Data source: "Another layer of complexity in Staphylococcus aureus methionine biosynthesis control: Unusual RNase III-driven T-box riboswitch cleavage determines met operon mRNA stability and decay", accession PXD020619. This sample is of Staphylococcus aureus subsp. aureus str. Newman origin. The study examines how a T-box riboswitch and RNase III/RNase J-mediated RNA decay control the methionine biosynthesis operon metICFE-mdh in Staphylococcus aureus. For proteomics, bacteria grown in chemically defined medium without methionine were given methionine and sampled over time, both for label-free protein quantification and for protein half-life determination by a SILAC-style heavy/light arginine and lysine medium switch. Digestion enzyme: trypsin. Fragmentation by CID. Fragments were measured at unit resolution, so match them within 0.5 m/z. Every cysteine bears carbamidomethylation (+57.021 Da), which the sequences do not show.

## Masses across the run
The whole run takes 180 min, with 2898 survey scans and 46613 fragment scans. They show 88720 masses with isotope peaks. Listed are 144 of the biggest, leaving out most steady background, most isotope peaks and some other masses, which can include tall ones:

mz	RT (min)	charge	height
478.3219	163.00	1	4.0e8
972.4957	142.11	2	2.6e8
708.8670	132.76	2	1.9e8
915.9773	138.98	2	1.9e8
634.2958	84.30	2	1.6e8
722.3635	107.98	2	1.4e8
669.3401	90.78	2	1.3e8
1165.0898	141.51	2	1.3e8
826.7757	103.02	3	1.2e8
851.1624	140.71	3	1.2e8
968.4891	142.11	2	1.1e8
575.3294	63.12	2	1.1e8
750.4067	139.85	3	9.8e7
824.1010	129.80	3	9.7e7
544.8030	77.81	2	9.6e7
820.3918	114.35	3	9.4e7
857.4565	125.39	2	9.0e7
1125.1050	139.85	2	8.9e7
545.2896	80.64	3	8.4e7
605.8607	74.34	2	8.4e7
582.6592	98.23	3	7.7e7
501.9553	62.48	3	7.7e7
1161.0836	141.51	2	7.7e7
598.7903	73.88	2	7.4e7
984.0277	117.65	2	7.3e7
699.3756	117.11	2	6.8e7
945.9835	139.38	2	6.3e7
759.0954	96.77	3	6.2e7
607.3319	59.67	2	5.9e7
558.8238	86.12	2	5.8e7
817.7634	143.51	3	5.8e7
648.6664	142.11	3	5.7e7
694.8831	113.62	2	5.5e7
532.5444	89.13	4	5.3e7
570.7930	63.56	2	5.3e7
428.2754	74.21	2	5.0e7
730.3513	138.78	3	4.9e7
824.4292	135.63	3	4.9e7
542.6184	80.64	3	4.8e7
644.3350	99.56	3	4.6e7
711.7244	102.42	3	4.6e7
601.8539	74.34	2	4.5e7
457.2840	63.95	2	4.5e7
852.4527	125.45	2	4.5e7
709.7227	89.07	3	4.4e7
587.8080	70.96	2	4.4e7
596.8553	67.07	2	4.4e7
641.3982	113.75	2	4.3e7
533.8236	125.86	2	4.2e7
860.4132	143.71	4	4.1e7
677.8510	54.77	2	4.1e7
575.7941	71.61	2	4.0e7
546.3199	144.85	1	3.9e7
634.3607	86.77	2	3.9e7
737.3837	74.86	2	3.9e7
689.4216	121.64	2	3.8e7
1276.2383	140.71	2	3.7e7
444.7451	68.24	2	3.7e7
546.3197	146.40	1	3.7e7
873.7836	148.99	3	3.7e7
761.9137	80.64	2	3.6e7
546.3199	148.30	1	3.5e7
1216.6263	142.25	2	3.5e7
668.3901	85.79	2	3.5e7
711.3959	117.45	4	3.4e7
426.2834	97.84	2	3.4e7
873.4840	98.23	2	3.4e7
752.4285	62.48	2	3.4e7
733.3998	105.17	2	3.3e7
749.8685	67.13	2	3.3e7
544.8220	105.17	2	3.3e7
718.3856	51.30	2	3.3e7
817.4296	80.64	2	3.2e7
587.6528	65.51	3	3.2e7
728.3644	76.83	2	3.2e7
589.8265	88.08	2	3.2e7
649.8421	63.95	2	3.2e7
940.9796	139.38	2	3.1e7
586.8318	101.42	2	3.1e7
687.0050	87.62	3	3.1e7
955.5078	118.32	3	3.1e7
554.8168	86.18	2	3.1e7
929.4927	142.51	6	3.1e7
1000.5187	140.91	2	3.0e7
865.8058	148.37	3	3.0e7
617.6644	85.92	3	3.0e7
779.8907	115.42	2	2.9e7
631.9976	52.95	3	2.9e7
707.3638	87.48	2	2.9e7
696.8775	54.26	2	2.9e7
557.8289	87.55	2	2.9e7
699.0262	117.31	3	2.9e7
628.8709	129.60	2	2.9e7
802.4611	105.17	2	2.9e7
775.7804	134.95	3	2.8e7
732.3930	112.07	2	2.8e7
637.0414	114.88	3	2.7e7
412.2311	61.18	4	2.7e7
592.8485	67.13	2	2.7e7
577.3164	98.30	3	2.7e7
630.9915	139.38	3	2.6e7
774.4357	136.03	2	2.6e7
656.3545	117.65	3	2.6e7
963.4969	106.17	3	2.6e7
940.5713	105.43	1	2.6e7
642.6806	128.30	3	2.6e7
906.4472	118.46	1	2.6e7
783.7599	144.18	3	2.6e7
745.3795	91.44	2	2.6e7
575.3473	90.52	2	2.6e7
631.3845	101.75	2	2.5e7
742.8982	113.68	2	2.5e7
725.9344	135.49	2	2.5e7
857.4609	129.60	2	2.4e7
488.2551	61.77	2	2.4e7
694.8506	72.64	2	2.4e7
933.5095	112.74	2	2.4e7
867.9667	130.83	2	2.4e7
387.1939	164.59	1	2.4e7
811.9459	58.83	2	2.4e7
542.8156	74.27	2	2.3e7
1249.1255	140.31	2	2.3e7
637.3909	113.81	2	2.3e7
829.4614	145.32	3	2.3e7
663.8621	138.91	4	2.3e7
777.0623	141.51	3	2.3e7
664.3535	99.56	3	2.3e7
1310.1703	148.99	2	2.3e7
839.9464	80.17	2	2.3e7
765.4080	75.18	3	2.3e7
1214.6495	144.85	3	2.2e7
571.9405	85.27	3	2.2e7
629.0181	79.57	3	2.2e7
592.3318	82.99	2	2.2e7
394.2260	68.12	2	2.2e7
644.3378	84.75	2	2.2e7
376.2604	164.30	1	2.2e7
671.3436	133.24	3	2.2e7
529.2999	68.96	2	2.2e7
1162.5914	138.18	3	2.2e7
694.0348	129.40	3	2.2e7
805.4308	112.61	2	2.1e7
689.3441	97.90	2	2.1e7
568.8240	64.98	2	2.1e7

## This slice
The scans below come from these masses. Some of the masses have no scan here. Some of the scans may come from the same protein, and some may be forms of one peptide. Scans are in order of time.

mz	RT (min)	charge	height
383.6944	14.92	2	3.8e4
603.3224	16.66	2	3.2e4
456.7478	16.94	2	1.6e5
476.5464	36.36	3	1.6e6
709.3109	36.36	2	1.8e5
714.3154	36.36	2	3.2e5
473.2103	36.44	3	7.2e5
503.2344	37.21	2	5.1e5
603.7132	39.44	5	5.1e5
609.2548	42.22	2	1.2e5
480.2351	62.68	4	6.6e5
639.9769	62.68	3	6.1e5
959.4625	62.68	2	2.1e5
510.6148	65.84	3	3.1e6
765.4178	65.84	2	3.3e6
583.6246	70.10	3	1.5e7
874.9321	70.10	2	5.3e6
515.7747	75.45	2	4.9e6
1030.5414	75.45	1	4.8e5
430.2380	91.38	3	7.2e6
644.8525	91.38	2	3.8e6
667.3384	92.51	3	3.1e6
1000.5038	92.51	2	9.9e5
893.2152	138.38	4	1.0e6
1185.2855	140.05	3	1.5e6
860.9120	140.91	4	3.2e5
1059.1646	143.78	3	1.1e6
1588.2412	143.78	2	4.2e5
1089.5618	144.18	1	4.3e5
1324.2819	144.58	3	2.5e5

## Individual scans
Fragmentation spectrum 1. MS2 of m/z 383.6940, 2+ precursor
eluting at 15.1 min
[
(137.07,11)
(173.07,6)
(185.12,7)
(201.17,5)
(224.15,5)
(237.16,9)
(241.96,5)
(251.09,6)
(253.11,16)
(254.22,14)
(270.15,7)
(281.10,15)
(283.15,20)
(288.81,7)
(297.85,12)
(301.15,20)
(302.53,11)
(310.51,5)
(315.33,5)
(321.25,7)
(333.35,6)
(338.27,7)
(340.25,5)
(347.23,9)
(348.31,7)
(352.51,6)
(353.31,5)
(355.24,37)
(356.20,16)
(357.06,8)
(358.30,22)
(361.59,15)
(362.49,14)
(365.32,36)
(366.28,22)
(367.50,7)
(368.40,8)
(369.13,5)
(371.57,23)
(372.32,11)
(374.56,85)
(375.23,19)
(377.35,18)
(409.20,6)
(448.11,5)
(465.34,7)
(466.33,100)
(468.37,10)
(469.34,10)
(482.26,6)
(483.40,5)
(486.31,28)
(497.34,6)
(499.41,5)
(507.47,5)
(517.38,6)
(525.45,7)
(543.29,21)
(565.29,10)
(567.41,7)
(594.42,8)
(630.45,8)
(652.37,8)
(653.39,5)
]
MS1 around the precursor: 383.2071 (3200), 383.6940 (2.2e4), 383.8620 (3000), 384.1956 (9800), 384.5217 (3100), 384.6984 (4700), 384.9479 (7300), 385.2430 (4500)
Annotated peaks: y2+ = 270.15, y3+ = 369.13, y4+ = 466.33, y5++ = 297.85, b2+ = 173.07, b3+ = 301.15, b5+ = 497.34, y1-H2O+ = 137.07, y2-NH3+ = 253.11, b3-H2O+ = 283.15, precursor-H2O++ = 374.56
ID: DGQPVDK[Label:13C(6)15N(2)] - highly likely
Protein: Thioredoxin (trxA, P0A0K6)

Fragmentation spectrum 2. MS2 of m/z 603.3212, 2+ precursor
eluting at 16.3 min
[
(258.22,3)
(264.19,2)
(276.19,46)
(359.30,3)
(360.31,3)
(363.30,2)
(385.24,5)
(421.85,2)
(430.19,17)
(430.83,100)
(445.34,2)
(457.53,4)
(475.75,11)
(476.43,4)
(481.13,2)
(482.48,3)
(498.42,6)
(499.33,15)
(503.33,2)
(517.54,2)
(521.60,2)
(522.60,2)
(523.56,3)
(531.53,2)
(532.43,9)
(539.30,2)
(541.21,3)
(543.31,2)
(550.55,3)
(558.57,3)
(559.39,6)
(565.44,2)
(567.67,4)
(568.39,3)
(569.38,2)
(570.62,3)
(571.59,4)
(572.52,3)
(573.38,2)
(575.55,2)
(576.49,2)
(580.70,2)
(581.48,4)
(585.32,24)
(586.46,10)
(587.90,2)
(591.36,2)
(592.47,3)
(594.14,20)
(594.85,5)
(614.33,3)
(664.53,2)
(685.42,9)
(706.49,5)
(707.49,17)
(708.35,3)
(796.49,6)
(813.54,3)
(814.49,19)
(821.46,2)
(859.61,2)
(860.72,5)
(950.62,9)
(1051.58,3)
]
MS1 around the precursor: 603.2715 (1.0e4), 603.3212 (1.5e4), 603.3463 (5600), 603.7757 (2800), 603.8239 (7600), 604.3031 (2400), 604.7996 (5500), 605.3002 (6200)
Annotated peaks: y3+ = 385.24, y4+ = 499.33, y5+ = 614.33, y6+ = 685.42, y7+ = 814.49, y8+ = 950.62, y8++ = 475.75, y9++ = 532.43, b6+ = 592.47, b7+ = 707.49, b8+ = 821.46, b10+ = 1051.58, y7-H2O+ = 796.49, b5-H2O+ = 503.33, precursor-H2O++ = 594.14, b7+ 13C = 708.35
ID: AAIK[Label:13C(6)15N(2)]EADNTEK[Label:13C(6)15N(2)] - almost certain
Protein: Pyruvate dehydrogenase E1 component subunit alpha (pdhA, P60089)

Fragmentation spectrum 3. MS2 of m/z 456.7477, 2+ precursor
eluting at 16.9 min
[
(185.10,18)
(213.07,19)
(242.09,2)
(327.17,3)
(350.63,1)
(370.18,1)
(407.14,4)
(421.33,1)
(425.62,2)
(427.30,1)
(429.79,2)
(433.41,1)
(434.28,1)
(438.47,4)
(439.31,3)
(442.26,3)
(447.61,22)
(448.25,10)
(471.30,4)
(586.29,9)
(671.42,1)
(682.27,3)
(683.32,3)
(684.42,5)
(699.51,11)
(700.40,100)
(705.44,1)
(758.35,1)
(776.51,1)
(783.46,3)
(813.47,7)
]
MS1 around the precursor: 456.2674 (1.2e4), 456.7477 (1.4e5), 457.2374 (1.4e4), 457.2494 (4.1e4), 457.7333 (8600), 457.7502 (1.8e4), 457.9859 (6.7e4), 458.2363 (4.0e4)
Annotated peaks: y4+ = 471.30, y5+ = 586.29, y6+ = 700.40, y7+ = 813.47, y7++ = 407.14, b2+ = 213.07, b3+ = 327.17, b4+ = 442.26, b7+ = 758.35, y6-H2O+ = 682.27, y6-NH3+ = 683.32, a2+ = 185.10, precursor-H2O++ = 447.61
ID: VLNDTQSK[Label:13C(6)15N(2)] - almost certain
Protein: Pyruvate dehydrogenase E1 component subunit alpha (pdhA, P60089)

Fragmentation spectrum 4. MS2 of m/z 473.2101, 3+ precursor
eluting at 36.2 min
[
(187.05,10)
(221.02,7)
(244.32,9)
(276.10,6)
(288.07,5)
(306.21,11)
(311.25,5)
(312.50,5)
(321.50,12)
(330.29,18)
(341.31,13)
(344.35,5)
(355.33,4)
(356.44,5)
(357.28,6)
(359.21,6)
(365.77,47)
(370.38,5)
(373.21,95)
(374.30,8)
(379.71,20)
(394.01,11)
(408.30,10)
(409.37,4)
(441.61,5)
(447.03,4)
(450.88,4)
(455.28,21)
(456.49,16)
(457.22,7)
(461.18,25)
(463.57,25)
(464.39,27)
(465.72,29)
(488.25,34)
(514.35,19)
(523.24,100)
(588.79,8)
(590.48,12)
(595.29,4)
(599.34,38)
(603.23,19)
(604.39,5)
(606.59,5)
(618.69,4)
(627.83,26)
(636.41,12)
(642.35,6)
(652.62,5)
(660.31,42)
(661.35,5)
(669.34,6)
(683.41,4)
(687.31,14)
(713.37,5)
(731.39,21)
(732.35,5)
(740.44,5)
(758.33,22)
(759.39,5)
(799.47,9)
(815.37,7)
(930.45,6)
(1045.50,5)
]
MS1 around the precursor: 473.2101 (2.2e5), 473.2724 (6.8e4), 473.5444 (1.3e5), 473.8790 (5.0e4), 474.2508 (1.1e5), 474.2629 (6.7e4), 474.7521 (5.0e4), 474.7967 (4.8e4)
Annotated peaks: y2+ = 276.10, y3+ = 373.21, y3++ = 187.05, y4+ = 488.25, y5+ = 603.23, y6+ = 660.31, y7+ = 731.39, y11++ = 599.34, y12++ = 627.83, b2+ = 221.02, b4+ = 455.28, b6+ = 687.31, b6++ = 344.35, b7+ = 758.33, b7++ = 379.71, b8+ = 815.37, b8++ = 408.30, b9+ = 930.45, b9++ = 465.72, b10+ = 1045.50, b10++ = 523.24, y7-H2O+ = 713.37, y11-H2O++ = 590.48, b6-H2O+ = 669.34, b10-H2O++ = 514.35, y3+ 13C = 374.30, y5+ 13C = 604.39, y6+ 13C = 661.35, y7+ 13C = 732.35, b7+ 13C = 759.39
ID: YGPHTMAGDDPTR - almost certain
Protein: Pyruvate dehydrogenase E1 component subunit alpha (pdhA, P60089)

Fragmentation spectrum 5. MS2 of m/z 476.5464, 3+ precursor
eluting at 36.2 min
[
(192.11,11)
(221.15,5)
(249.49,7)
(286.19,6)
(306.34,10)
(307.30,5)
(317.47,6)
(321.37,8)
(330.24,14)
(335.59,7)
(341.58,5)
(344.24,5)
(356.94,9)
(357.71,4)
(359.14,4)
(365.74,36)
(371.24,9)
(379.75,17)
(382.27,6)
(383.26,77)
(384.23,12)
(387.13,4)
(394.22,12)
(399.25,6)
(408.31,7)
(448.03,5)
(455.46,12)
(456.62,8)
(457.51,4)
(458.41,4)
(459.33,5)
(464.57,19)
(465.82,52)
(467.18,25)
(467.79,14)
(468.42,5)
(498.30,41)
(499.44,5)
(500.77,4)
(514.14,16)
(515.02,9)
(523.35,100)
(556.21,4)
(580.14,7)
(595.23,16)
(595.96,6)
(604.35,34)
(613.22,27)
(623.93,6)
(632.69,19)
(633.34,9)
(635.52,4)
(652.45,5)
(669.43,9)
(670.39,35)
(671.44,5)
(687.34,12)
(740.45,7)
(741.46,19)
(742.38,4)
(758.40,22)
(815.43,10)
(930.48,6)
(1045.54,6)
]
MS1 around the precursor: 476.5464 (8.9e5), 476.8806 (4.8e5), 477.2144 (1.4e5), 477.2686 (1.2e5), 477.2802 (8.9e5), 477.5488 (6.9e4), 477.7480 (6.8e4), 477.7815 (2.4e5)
Relative to scan 4, the neutral mass is about 10.01 Da heavier. The peaks in common include that scan's b7+, b7++, b8+, b8++, b9+, b9++, b10+ and b10++. Moved by the same mass, divided by the ion's charge: that scan's y2+ to 286.19, y3+ to 383.26, y3++ to 192.11, y4+ to 498.30, y6+ to 670.39.
Annotated peaks: y2+ = 286.19, y3+ = 383.26, y3++ = 192.11, y4+ = 498.30, y6+ = 670.39, y7+ = 741.46, y11++ = 604.35, y12++ = 632.69, b2+ = 221.15, b5+ = 556.21, b6+ = 687.34, b6++ = 344.24, b7+ = 758.40, b7++ = 379.75, b8+ = 815.43, b8++ = 408.31, b9+ = 930.48, b9++ = 465.82, b10+ = 1045.54, b10++ = 523.35, b7-H2O+ = 740.45, b8-H2O++ = 399.25, y5+ or b12-H2O++ = 613.22, y3+ 13C = 384.23, y4+ 13C = 499.44, y6+ 13C = 671.44, y7+ 13C = 742.38
ID: YGPHTMAGDDPTR[Label:13C(6)15N(4)] - almost certain
Protein: Pyruvate dehydrogenase E1 component subunit alpha (pdhA, P60089)

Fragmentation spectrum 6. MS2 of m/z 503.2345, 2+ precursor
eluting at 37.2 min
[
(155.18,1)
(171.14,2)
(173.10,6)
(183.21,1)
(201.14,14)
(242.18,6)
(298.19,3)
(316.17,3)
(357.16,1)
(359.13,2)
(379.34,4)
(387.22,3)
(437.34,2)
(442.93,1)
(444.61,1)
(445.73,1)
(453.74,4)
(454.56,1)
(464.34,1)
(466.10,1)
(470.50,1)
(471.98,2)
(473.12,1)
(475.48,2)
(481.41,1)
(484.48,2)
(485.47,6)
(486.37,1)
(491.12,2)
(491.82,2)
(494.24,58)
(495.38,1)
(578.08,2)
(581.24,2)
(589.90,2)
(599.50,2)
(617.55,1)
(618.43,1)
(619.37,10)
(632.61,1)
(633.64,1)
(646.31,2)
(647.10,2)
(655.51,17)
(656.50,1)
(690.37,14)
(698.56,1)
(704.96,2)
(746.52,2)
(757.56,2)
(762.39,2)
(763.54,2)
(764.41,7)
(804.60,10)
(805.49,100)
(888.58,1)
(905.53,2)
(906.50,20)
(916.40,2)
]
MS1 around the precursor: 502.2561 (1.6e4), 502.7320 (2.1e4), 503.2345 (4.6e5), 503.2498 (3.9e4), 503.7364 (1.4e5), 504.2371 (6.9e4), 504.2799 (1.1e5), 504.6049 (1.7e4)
Annotated peaks: y2+ = 242.18, y5+ = 619.37, y6+ = 690.37, y7+ = 805.49, y8+ = 906.50, y8++ = 453.74, b2+ = 201.14, b3+ = 316.17, b4+ = 387.22, b7+ = 764.41, b3-H2O+ = 298.19, a2+ = 173.10, precursor-H2O++ = 494.24
ID: VTDADFDSK[Label:13C(6)15N(2)] - almost certain
Protein: Thioredoxin (trxA, P0A0K6)

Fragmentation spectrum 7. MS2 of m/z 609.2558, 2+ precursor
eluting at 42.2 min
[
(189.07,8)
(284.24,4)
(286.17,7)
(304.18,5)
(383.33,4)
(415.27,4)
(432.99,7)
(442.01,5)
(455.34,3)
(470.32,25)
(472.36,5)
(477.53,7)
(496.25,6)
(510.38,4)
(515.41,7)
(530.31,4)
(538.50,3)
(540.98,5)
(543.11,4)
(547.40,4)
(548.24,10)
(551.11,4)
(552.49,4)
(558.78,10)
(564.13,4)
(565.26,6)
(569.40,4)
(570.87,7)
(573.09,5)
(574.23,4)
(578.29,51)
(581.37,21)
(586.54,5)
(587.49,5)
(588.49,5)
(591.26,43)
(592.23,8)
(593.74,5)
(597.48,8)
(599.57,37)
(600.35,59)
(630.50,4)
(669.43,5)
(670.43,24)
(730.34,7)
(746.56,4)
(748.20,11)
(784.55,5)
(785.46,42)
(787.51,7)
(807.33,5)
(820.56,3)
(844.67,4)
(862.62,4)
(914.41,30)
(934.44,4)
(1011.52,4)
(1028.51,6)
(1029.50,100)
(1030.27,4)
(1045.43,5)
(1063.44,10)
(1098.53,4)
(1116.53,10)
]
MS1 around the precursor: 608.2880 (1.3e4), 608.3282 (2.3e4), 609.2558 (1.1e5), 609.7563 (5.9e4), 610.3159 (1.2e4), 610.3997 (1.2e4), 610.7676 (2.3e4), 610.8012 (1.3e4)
Annotated peaks: y2+ = 284.24, y3+ = 470.32, y5+ = 670.43, y6+ = 785.46, y7+ = 914.41, y8+ = 1029.50, y8++ = 515.41, y9+ = 1116.53, y9++ = 558.78, b2+ = 189.07, b3+ = 304.18, b5+ = 548.24, b7+ = 748.20, b8+ = 934.44, b9+ = 1063.44, y4-H2O+ = 581.37, y8-H2O+ = 1011.52, y9-H2O+ = 1098.53, b3-H2O+ = 286.17, b4-H2O+ = 415.27, b5-H2O+ = 530.31, b7-H2O+ = 730.34, b9-H2O+ = 1045.43, a6+ = 591.26, precursor-H2O++ = 600.35
ID: TSDEDAEWEK[Label:13C(6)15N(2)] - almost certain
Protein: Pyruvate dehydrogenase E1 component subunit alpha (pdhA, P60089)

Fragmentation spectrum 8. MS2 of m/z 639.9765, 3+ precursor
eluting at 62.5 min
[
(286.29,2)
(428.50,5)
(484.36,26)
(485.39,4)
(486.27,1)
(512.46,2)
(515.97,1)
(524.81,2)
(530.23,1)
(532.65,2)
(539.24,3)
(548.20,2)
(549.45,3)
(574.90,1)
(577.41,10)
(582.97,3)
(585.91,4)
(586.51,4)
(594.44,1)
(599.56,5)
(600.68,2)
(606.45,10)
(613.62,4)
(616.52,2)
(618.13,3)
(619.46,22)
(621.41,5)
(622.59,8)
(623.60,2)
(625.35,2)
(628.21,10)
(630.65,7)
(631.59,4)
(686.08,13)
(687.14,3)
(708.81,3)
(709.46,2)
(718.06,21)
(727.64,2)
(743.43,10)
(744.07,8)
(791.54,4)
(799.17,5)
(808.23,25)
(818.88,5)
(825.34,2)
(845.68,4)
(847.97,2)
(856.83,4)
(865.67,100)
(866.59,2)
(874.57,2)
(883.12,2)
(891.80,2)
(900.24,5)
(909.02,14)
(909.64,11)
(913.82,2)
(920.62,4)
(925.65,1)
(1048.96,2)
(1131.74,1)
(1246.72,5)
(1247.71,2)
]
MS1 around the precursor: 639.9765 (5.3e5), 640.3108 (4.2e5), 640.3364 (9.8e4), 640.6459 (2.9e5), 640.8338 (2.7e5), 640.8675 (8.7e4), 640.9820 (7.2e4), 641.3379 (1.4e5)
Annotated peaks: y4+ = 484.36, y5+ = 599.56, y9++ = 585.91, y11++ = 686.08, y12++ = 743.43, y13++ = 808.23, y14++ = 865.67, y15++ = 909.02, y15+++ = 606.45, b6+ = 619.46, b12++ = 718.06, y13-H2O++ = 799.17, y4+ 13C = 485.39, y5+ 13C = 600.68
ID: TSDEDAEWEKKDPLVR - almost certain
Protein: Pyruvate dehydrogenase E1 component subunit alpha (pdhA, P60089)

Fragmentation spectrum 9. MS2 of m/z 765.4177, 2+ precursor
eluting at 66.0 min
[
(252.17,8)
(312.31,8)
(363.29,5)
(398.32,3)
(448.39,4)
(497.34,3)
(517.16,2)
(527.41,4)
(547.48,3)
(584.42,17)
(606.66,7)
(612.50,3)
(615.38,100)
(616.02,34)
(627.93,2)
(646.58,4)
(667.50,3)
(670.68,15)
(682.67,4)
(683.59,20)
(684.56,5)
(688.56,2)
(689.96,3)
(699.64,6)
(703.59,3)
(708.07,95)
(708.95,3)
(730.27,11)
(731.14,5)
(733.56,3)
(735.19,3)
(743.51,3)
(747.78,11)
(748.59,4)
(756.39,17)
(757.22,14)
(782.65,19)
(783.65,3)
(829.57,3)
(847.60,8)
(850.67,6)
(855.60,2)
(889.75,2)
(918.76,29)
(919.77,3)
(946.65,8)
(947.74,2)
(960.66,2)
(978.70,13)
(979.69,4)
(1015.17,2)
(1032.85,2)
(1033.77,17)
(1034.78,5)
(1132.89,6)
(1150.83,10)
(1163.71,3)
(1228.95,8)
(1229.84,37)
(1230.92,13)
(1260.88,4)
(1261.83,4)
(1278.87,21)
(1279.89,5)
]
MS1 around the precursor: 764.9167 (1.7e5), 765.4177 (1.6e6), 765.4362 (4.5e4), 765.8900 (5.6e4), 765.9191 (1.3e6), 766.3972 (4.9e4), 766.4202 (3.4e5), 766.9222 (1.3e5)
Relative to scan 1, this peptide measures about 763.45 Da heavier. Recurring here: scan 1's b5+. Moved by the same mass: scan 1's y2+ to 1033.77 (y9+ here), y4+ to 1229.84 (y11+ here).
Annotated peaks: y4+ = 527.41, y6+ = 683.59, y7+ = 782.65, y8+ = 918.76, y9+ = 1033.77, y11+ = 1229.84, y11++ = 615.38, y13++ = 708.07, b4+ = 398.32, b5+ = 497.34, b6+ = 612.50, b8+ = 847.60, b9+ = 946.65, b11+ = 1150.83, b12+ = 1278.87, y3-NH3+ = 363.29, y12-H2O++ = 670.68, b8-H2O+ = 829.57, b12-H2O+ = 1260.88, b12-NH3+ = 1261.83, y5+ or a6+ = 584.42, precursor-H2O++ = 756.39, y6+ 13C = 684.56, y7+ 13C = 783.65, y8+ 13C = 919.77, b9+ 13C = 947.74, y9+ 13C = 1034.78, y11+ 13C = 1230.92, b12+ 13C = 1279.89
ID: DGQPVDK[Label:13C(6)15N(2)]VVGFQPK[Label:13C(6)15N(2)] - almost certain
Protein: Thioredoxin (trxA, P0A0K6)

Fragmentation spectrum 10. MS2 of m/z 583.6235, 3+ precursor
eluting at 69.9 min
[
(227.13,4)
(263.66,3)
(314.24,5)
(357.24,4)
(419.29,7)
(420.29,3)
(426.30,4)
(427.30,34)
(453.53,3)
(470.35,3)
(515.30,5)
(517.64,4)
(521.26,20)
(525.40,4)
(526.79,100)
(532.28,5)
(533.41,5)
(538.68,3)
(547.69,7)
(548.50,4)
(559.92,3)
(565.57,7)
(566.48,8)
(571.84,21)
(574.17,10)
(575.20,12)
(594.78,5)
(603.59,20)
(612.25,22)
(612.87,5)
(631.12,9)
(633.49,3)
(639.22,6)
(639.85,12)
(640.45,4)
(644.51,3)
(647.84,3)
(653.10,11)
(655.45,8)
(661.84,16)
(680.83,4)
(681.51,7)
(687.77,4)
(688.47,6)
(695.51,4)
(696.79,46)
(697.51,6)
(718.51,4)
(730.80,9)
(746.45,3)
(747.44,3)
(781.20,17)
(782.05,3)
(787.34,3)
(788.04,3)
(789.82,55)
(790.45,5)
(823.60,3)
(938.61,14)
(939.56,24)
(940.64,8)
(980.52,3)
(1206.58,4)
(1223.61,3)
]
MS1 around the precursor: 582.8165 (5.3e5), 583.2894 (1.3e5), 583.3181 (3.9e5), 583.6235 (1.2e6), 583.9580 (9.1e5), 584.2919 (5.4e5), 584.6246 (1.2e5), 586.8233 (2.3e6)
Annotated peaks: y2+ = 314.24, y3+ = 427.30, y5+ = 655.45, y9++ = 575.20, y10++ = 639.85, y11++ = 696.79, y12++ = 789.82, b3+ = 357.24, b7++ = 426.30, b8+ = 980.52, b10+ = 1223.61, b10++ = 612.25, b11++ = 661.84, b12++ = 718.51, y9-H2O++ = 566.48, y10-H2O++ = 631.12, y12-H2O++ = 781.20, b10-H2O++ = 603.59, b11-H2O++ = 653.10, y4+ or y12+++ = 526.79
ID: GLWNEDK[Label:13C(6)15N(2)]ENEVIER[Label:13C(6)15N(4)] - almost certain
Protein: Pyruvate dehydrogenase E1 component subunit alpha (pdhA, P60089)

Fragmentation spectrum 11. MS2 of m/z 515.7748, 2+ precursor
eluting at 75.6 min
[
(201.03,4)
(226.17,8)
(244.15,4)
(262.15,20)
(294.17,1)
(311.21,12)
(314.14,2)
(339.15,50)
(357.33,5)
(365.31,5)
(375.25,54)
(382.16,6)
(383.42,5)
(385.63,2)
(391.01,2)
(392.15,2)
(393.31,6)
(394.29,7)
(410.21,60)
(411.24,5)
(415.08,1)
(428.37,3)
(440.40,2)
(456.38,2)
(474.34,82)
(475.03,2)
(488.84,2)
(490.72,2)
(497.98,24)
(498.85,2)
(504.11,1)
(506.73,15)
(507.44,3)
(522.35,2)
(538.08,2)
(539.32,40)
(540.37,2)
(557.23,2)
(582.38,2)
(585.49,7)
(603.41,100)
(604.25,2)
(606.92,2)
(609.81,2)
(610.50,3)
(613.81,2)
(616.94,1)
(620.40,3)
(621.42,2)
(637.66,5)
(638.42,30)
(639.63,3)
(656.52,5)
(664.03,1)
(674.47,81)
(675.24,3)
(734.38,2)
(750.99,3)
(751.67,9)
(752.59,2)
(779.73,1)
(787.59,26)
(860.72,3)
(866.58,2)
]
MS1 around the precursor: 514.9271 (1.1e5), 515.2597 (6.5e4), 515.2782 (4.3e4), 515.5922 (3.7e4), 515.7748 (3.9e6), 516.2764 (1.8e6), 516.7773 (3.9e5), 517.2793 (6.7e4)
Annotated peaks: y2+ = 262.15, y3+ = 375.25, y4+ = 474.34, y5+ = 603.41, y6+ = 674.47, y7+ = 787.59, b4+ = 428.37, y5-H2O+ = 585.49, b2-H2O+ = 226.17, b3-H2O+ = 339.15, b4-H2O+ = 410.21, b5-H2O+ = 539.32, b6-H2O+ = 638.42, b7-H2O+ = 751.67, precursor-H2O++ = 506.73, y5+ 13C = 604.25
ID: ENLAEVLDK - almost certain
Protein: Thioredoxin (trxA, P0A0K6)

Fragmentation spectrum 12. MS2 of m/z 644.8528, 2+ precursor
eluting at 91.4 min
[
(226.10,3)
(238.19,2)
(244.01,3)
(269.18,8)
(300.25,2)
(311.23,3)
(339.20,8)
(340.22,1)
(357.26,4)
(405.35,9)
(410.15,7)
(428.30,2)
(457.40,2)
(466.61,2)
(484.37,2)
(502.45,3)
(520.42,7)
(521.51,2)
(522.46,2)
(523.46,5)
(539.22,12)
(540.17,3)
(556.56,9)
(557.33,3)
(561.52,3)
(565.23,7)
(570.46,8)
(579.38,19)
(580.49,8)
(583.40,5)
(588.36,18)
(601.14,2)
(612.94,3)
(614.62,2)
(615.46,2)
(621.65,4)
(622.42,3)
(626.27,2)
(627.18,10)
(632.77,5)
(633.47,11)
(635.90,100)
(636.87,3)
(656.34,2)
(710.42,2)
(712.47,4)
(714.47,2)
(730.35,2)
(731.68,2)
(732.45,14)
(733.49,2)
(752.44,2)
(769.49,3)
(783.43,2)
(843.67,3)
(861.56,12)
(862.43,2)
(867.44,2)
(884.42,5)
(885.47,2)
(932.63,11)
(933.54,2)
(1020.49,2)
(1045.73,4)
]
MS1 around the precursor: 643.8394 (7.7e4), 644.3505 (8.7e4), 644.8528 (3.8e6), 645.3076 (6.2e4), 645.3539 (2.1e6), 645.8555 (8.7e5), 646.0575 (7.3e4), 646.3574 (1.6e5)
Against scan 11, this peptide measures about 258.16 Da heavier. Recurring here: that scan's b4+. Moved by the same mass: that scan's y2+ to 520.42 (y4+ here), y3+ to 633.47 (y5+ here), y4+ to 732.45 (y6+ here), y5+ to 861.56 (y7+ here), y6+ to 932.63 (y8+ here).
Annotated peaks: y2+ = 269.18, y3+ = 405.35, y4+ = 520.42, y5+ = 633.47, y6+ = 732.45, y7+ = 861.56, y8+ = 932.63, y9+ = 1045.73, y9++ = 523.46, b3+ = 357.26, b4+ = 428.30, b5+ = 557.33, b6+ = 656.34, b7+ = 769.49, b8+ = 884.42, b10++ = 579.38, y6-H2O+ = 714.47, b2-H2O+ = 226.10, b3-H2O+ = 339.20, b5-H2O+ = 539.22, b8-NH3+ = 867.44, precursor-H2O++ = 635.90, y4+ 13C = 521.51, b5-H2O+ 13C = 540.17, y6+ 13C = 733.49, y7+ 13C = 862.43, b8+ 13C = 885.47, y8+ 13C = 933.54
ID: ENLAEVLDK[Label:13C(6)15N(2)]HL - almost certain
Protein: Thioredoxin (trxA, P0A0K6)

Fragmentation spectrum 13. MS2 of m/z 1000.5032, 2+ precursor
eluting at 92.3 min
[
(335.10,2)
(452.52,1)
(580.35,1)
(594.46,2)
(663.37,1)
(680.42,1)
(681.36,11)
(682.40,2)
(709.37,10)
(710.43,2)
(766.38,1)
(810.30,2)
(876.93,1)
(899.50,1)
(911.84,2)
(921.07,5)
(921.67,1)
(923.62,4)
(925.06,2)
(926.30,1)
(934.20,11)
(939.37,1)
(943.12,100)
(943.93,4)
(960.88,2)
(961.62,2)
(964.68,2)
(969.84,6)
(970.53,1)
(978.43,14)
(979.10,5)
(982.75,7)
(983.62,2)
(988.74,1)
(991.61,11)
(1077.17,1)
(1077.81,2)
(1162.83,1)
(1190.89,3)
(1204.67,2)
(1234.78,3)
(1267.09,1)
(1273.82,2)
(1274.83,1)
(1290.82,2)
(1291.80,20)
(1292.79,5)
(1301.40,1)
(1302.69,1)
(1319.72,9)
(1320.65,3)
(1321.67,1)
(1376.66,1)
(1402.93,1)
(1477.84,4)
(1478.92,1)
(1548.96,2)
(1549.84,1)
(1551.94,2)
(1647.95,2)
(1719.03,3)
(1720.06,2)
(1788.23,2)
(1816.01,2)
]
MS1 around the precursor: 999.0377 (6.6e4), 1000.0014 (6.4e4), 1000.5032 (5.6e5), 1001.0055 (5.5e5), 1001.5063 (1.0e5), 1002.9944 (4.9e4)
Annotated peaks: y5+ = 681.36, y7+ = 923.62, y10+ = 1234.78, y11+ = 1291.80, y13+ = 1477.84, y14+ = 1548.96, y15+ = 1647.95, y16+ = 1719.03, y17++ = 943.12, b7+ = 709.37, b12+ = 1190.89, b13+ = 1319.72, b15+ = 1551.94, b17+ = 1816.01, y17-H2O++ = 934.20, precursor-H2O++ = 991.61, y5+ 13C = 682.40, b7+ 13C = 710.43, y11+ 13C = 1292.79, b13+ 13C = 1320.65, y13+ 13C = 1478.92, y14+ 13C = 1549.84, y16+ 13C = 1720.06
ID: DR[Label:13C(6)15N(4)]AVAGEGPTLIETMTYR[Label:13C(6)15N(4)] - almost certain
Protein: Pyruvate dehydrogenase E1 component subunit alpha (pdhA, P60089)

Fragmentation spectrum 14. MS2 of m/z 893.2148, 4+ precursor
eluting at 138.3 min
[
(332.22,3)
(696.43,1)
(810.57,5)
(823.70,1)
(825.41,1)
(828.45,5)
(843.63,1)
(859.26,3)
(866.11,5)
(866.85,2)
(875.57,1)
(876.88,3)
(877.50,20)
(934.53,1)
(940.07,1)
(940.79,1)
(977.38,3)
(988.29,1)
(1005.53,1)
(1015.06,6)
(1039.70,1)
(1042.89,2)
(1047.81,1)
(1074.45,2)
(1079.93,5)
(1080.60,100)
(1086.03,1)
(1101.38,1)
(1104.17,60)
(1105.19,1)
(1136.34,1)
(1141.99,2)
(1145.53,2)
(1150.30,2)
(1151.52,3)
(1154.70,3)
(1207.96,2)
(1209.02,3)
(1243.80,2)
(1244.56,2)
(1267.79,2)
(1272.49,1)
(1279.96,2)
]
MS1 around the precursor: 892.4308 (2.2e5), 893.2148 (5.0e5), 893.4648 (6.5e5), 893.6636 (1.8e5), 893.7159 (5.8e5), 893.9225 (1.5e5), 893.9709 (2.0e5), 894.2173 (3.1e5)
Annotated peaks: y21++ = 1151.52, y28+++ = 1015.06, y30+++ = 1080.60, y31+++ = 1104.17, b3+ = 332.22, b24+++ or b16++ = 877.50
ID: M[Oxidation]IAPVLEELAADYEGK[Label:13C(6)15N(2)]ADILK[Label:13C(6)15N(2)]LDVDENPSTAAK[Label:13C(6)15N(2)] - almost certain
Protein: Thioredoxin (trxA, P0A0K6)

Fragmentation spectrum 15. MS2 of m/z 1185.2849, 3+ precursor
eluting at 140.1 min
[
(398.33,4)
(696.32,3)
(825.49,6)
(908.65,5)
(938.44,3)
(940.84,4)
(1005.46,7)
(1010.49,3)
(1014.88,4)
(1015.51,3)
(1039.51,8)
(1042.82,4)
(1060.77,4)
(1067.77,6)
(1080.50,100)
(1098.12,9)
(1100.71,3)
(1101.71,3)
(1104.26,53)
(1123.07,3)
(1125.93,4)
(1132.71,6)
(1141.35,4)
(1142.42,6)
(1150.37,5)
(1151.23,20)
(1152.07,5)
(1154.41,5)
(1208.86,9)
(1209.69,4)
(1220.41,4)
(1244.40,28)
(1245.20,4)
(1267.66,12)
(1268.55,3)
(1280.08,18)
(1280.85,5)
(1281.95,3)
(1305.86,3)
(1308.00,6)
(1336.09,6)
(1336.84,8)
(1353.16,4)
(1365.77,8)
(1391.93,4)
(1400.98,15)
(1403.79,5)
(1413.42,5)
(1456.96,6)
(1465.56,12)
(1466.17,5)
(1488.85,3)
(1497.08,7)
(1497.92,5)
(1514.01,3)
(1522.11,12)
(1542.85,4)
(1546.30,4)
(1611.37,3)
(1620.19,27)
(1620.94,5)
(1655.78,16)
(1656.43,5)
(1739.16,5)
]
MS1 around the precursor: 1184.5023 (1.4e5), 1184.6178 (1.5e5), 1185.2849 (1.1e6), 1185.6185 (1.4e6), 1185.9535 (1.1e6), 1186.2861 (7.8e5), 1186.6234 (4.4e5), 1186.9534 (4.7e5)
Against scan 14, the neutral mass is about 16.00 Da lighter. Recurring here: scan 14's y21++, y30+++ and y31+++.
Annotated peaks: y4+ = 398.33, y7+ = 696.32, y8+ = 825.49, y10+ = 1039.51, y12+ = 1267.66, y13+ = 1403.79, y17++ = 908.65, y21++ = 1151.23, y22++ = 1208.86, y23++ = 1244.40, y24++ = 1280.08, y26++ = 1400.98, y27++ = 1465.56, y28++ = 1522.11, y30++ = 1620.19, y30+++ = 1080.50, y31+++ = 1104.26, b24++ = 1308.00, y31-H2O+++ = 1098.12, y31++ or b31-H2O++ = 1655.78, y12+ 13C = 1268.55
ID: MIAPVLEELAADYEGK[Label:13C(6)15N(2)]ADILK[Label:13C(6)15N(2)]LDVDENPSTAAK[Label:13C(6)15N(2)] - almost certain
Protein: Thioredoxin (trxA, P0A0K6)

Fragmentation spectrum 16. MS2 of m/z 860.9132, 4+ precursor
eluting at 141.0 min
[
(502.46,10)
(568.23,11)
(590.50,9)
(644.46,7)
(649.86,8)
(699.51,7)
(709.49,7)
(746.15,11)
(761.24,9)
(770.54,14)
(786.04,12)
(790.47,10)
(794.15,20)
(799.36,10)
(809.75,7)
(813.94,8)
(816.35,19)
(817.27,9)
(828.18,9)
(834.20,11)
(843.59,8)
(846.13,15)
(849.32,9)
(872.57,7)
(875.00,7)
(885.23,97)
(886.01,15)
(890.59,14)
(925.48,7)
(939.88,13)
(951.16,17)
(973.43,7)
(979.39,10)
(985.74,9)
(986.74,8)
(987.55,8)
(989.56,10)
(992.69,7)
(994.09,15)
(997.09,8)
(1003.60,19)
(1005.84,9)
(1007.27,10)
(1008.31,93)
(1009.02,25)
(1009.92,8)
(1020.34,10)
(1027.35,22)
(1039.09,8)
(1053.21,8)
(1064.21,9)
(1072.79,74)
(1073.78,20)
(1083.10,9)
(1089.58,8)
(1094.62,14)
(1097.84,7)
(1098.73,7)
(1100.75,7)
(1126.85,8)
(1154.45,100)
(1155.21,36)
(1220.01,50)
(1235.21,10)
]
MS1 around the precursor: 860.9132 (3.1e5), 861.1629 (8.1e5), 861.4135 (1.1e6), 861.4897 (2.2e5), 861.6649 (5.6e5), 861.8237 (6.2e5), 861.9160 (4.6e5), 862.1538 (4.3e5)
Annotated peaks: y14++ = 885.23, y14+++ = 590.50, y16++ = 1008.31, y17++ = 1072.79, y18++ = 1154.45, y19++ = 1220.01, b7+ = 761.24, b8+ = 890.59, b9+ = 1003.60
ID: QTVTSLMEIMYEDMPQNLAEQYEIYK[Label:13C(6)15N(2)]EK[Label:13C(6)15N(2)] - more likely than not
Protein: Pyruvate dehydrogenase E1 component subunit alpha (pdhA, P60089), if the peptide is right

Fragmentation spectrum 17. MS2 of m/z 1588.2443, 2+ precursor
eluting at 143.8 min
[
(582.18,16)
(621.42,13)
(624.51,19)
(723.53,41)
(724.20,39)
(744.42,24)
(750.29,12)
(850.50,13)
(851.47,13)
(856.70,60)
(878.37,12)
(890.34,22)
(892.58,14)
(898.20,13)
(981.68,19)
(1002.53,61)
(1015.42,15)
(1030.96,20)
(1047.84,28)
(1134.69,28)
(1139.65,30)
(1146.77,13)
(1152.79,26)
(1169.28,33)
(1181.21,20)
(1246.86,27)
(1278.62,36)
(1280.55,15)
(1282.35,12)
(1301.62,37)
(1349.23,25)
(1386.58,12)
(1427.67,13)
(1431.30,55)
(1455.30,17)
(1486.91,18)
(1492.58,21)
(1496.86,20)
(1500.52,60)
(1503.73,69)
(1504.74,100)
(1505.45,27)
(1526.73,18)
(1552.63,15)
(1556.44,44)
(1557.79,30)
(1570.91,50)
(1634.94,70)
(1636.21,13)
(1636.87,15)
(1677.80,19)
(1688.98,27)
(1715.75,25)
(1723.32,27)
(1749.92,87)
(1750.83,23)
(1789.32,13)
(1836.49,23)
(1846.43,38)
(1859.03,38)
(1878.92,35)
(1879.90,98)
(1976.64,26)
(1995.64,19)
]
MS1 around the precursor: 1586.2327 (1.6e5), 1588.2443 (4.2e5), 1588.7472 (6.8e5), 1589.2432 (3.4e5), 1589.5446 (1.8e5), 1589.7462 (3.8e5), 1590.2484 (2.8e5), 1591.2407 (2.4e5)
Annotated peaks: y5+ = 723.53, y6+ = 851.47, y10+ = 1278.62, y12+ = 1503.73, y13+ = 1634.94, y14+ = 1749.92, y15+ = 1878.92, b8+ = 890.34, b10+ = 1134.69, y9-H2O+ = 1146.77, y12-NH3+ = 1486.91, b7-NH3+ = 744.42, b11-NH3+ = 1280.55, b16-H2O+ = 1879.90, y14+ 13C = 1750.83
ID: QTVTSLMEIMYEDMPQNLAEQYEIYK[Label:13C(6)15N(2)] - highly likely
Protein: Pyruvate dehydrogenase E1 component subunit alpha (pdhA, P60089)

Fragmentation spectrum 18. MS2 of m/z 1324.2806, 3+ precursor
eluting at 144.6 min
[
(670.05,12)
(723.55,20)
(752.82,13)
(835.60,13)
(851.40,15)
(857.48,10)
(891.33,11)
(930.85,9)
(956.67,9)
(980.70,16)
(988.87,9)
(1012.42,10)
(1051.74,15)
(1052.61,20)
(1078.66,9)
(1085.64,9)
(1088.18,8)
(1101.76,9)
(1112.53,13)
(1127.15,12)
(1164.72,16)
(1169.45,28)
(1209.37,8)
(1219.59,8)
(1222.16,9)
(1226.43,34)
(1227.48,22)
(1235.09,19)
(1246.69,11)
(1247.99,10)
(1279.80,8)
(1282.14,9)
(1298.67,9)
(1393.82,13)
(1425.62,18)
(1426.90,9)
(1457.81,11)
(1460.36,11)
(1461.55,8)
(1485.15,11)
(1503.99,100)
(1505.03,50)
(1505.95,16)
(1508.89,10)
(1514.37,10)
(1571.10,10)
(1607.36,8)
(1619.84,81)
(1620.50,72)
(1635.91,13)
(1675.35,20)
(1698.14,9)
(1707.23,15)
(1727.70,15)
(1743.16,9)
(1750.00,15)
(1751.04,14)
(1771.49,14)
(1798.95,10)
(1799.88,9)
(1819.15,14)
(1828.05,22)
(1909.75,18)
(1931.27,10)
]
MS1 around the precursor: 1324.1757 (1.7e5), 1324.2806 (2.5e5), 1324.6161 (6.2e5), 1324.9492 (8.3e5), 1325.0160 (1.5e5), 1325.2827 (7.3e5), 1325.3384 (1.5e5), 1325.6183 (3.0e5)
Relative to scan 17, the neutral mass is about 795.35 Da heavier. Shared peaks include that scan's y5+, y6+, y12+ and y14+.
Annotated peaks: y5+ = 723.55, y6+ = 851.40, y7+ = 980.70, y8+ = 1051.74, y9+ = 1164.72, y12+ = 1503.99, y12++ = 752.82, y14+ = 1750.00, y30+++ = 1219.59, b16+ = 1798.95, b20++ = 1169.45, b17-H2O++ = 956.67, y12+ 13C = 1505.03, y14+ 13C = 1751.04, b16+ 13C = 1799.88
ID: EADNTEK[Label:13C(6)15N(2)]QTVTSLMEIMYEDMPQNLAEQYEIYK[Label:13C(6)15N(2)] - highly likely
Protein: Pyruvate dehydrogenase E1 component subunit alpha (pdhA, P60089)

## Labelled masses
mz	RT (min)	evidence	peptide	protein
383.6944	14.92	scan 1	DGQPVDK[Label:13C(6)15N(2)]	trxA
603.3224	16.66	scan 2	AAIK[Label:13C(6)15N(2)]EADNTEK[Label:13C(6)15N(2)]	pdhA
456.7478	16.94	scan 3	VLNDTQSK[Label:13C(6)15N(2)]	pdhA
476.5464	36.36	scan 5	YGPHTMAGDDPTR[Label:13C(6)15N(4)]	pdhA
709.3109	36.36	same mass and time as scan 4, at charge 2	YGPHTMAGDDPTR	pdhA
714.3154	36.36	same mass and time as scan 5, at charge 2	YGPHTMAGDDPTR[Label:13C(6)15N(4)]	pdhA
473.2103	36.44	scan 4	YGPHTMAGDDPTR	pdhA
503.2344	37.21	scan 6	VTDADFDSK[Label:13C(6)15N(2)]	trxA
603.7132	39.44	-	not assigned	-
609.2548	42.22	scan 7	TSDEDAEWEK[Label:13C(6)15N(2)]	pdhA
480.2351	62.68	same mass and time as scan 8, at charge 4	TSDEDAEWEKKDPLVR	pdhA
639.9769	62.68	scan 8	TSDEDAEWEKKDPLVR	pdhA
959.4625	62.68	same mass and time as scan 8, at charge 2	TSDEDAEWEKKDPLVR	pdhA
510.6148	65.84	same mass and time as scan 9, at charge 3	DGQPVDK[Label:13C(6)15N(2)]VVGFQPK[Label:13C(6)15N(2)]	trxA
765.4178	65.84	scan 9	DGQPVDK[Label:13C(6)15N(2)]VVGFQPK[Label:13C(6)15N(2)]	trxA
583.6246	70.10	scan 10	GLWNEDK[Label:13C(6)15N(2)]ENEVIER[Label:13C(6)15N(4)]	pdhA
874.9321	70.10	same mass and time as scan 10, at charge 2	GLWNEDK[Label:13C(6)15N(2)]ENEVIER[Label:13C(6)15N(4)]	pdhA
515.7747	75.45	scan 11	ENLAEVLDK	trxA
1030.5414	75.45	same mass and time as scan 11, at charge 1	ENLAEVLDK	trxA
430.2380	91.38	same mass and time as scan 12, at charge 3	ENLAEVLDK[Label:13C(6)15N(2)]HL	trxA
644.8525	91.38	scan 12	ENLAEVLDK[Label:13C(6)15N(2)]HL	trxA
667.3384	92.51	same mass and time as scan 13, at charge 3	DR[Label:13C(6)15N(4)]AVAGEGPTLIETMTYR[Label:13C(6)15N(4)]	pdhA
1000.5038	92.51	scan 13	DR[Label:13C(6)15N(4)]AVAGEGPTLIETMTYR[Label:13C(6)15N(4)]	pdhA
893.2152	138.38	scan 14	M[Oxidation]IAPVLEELAADYEGK[Label:13C(6)15N(2)]ADILK[Label:13C(6)15N(2)]LDVDENPSTAAK[Label:13C(6)15N(2)]	trxA
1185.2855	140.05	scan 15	MIAPVLEELAADYEGK[Label:13C(6)15N(2)]ADILK[Label:13C(6)15N(2)]LDVDENPSTAAK[Label:13C(6)15N(2)]	trxA
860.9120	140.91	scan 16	QTVTSLMEIMYEDMPQNLAEQYEIYK[Label:13C(6)15N(2)]EK[Label:13C(6)15N(2)] (uncertain)	pdhA, if the peptide is right
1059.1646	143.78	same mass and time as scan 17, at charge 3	QTVTSLMEIMYEDMPQNLAEQYEIYK[Label:13C(6)15N(2)]	pdhA
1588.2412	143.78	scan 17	QTVTSLMEIMYEDMPQNLAEQYEIYK[Label:13C(6)15N(2)]	pdhA
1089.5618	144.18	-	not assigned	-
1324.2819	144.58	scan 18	EADNTEK[Label:13C(6)15N(2)]QTVTSLMEIMYEDMPQNLAEQYEIYK[Label:13C(6)15N(2)]	pdhA

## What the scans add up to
- Scans 1, 6, 9, 11, 12, 14 and 15: 6 peptides of Thioredoxin (trxA, P0A0K6). These scans cover residues 6-14, 34-66 and 80-104 of its 104 residues.
- Scans 2, 3, 4, 5, 7, 8, 10, 13, 17 and 18: 9 peptides of Pyruvate dehydrogenase E1 component subunit alpha (pdhA, P60089). These scans cover residues 14-21, 252-282, 285-300, 309-322 and 329-365 of its 370 residues. Scan 16 may belong here too.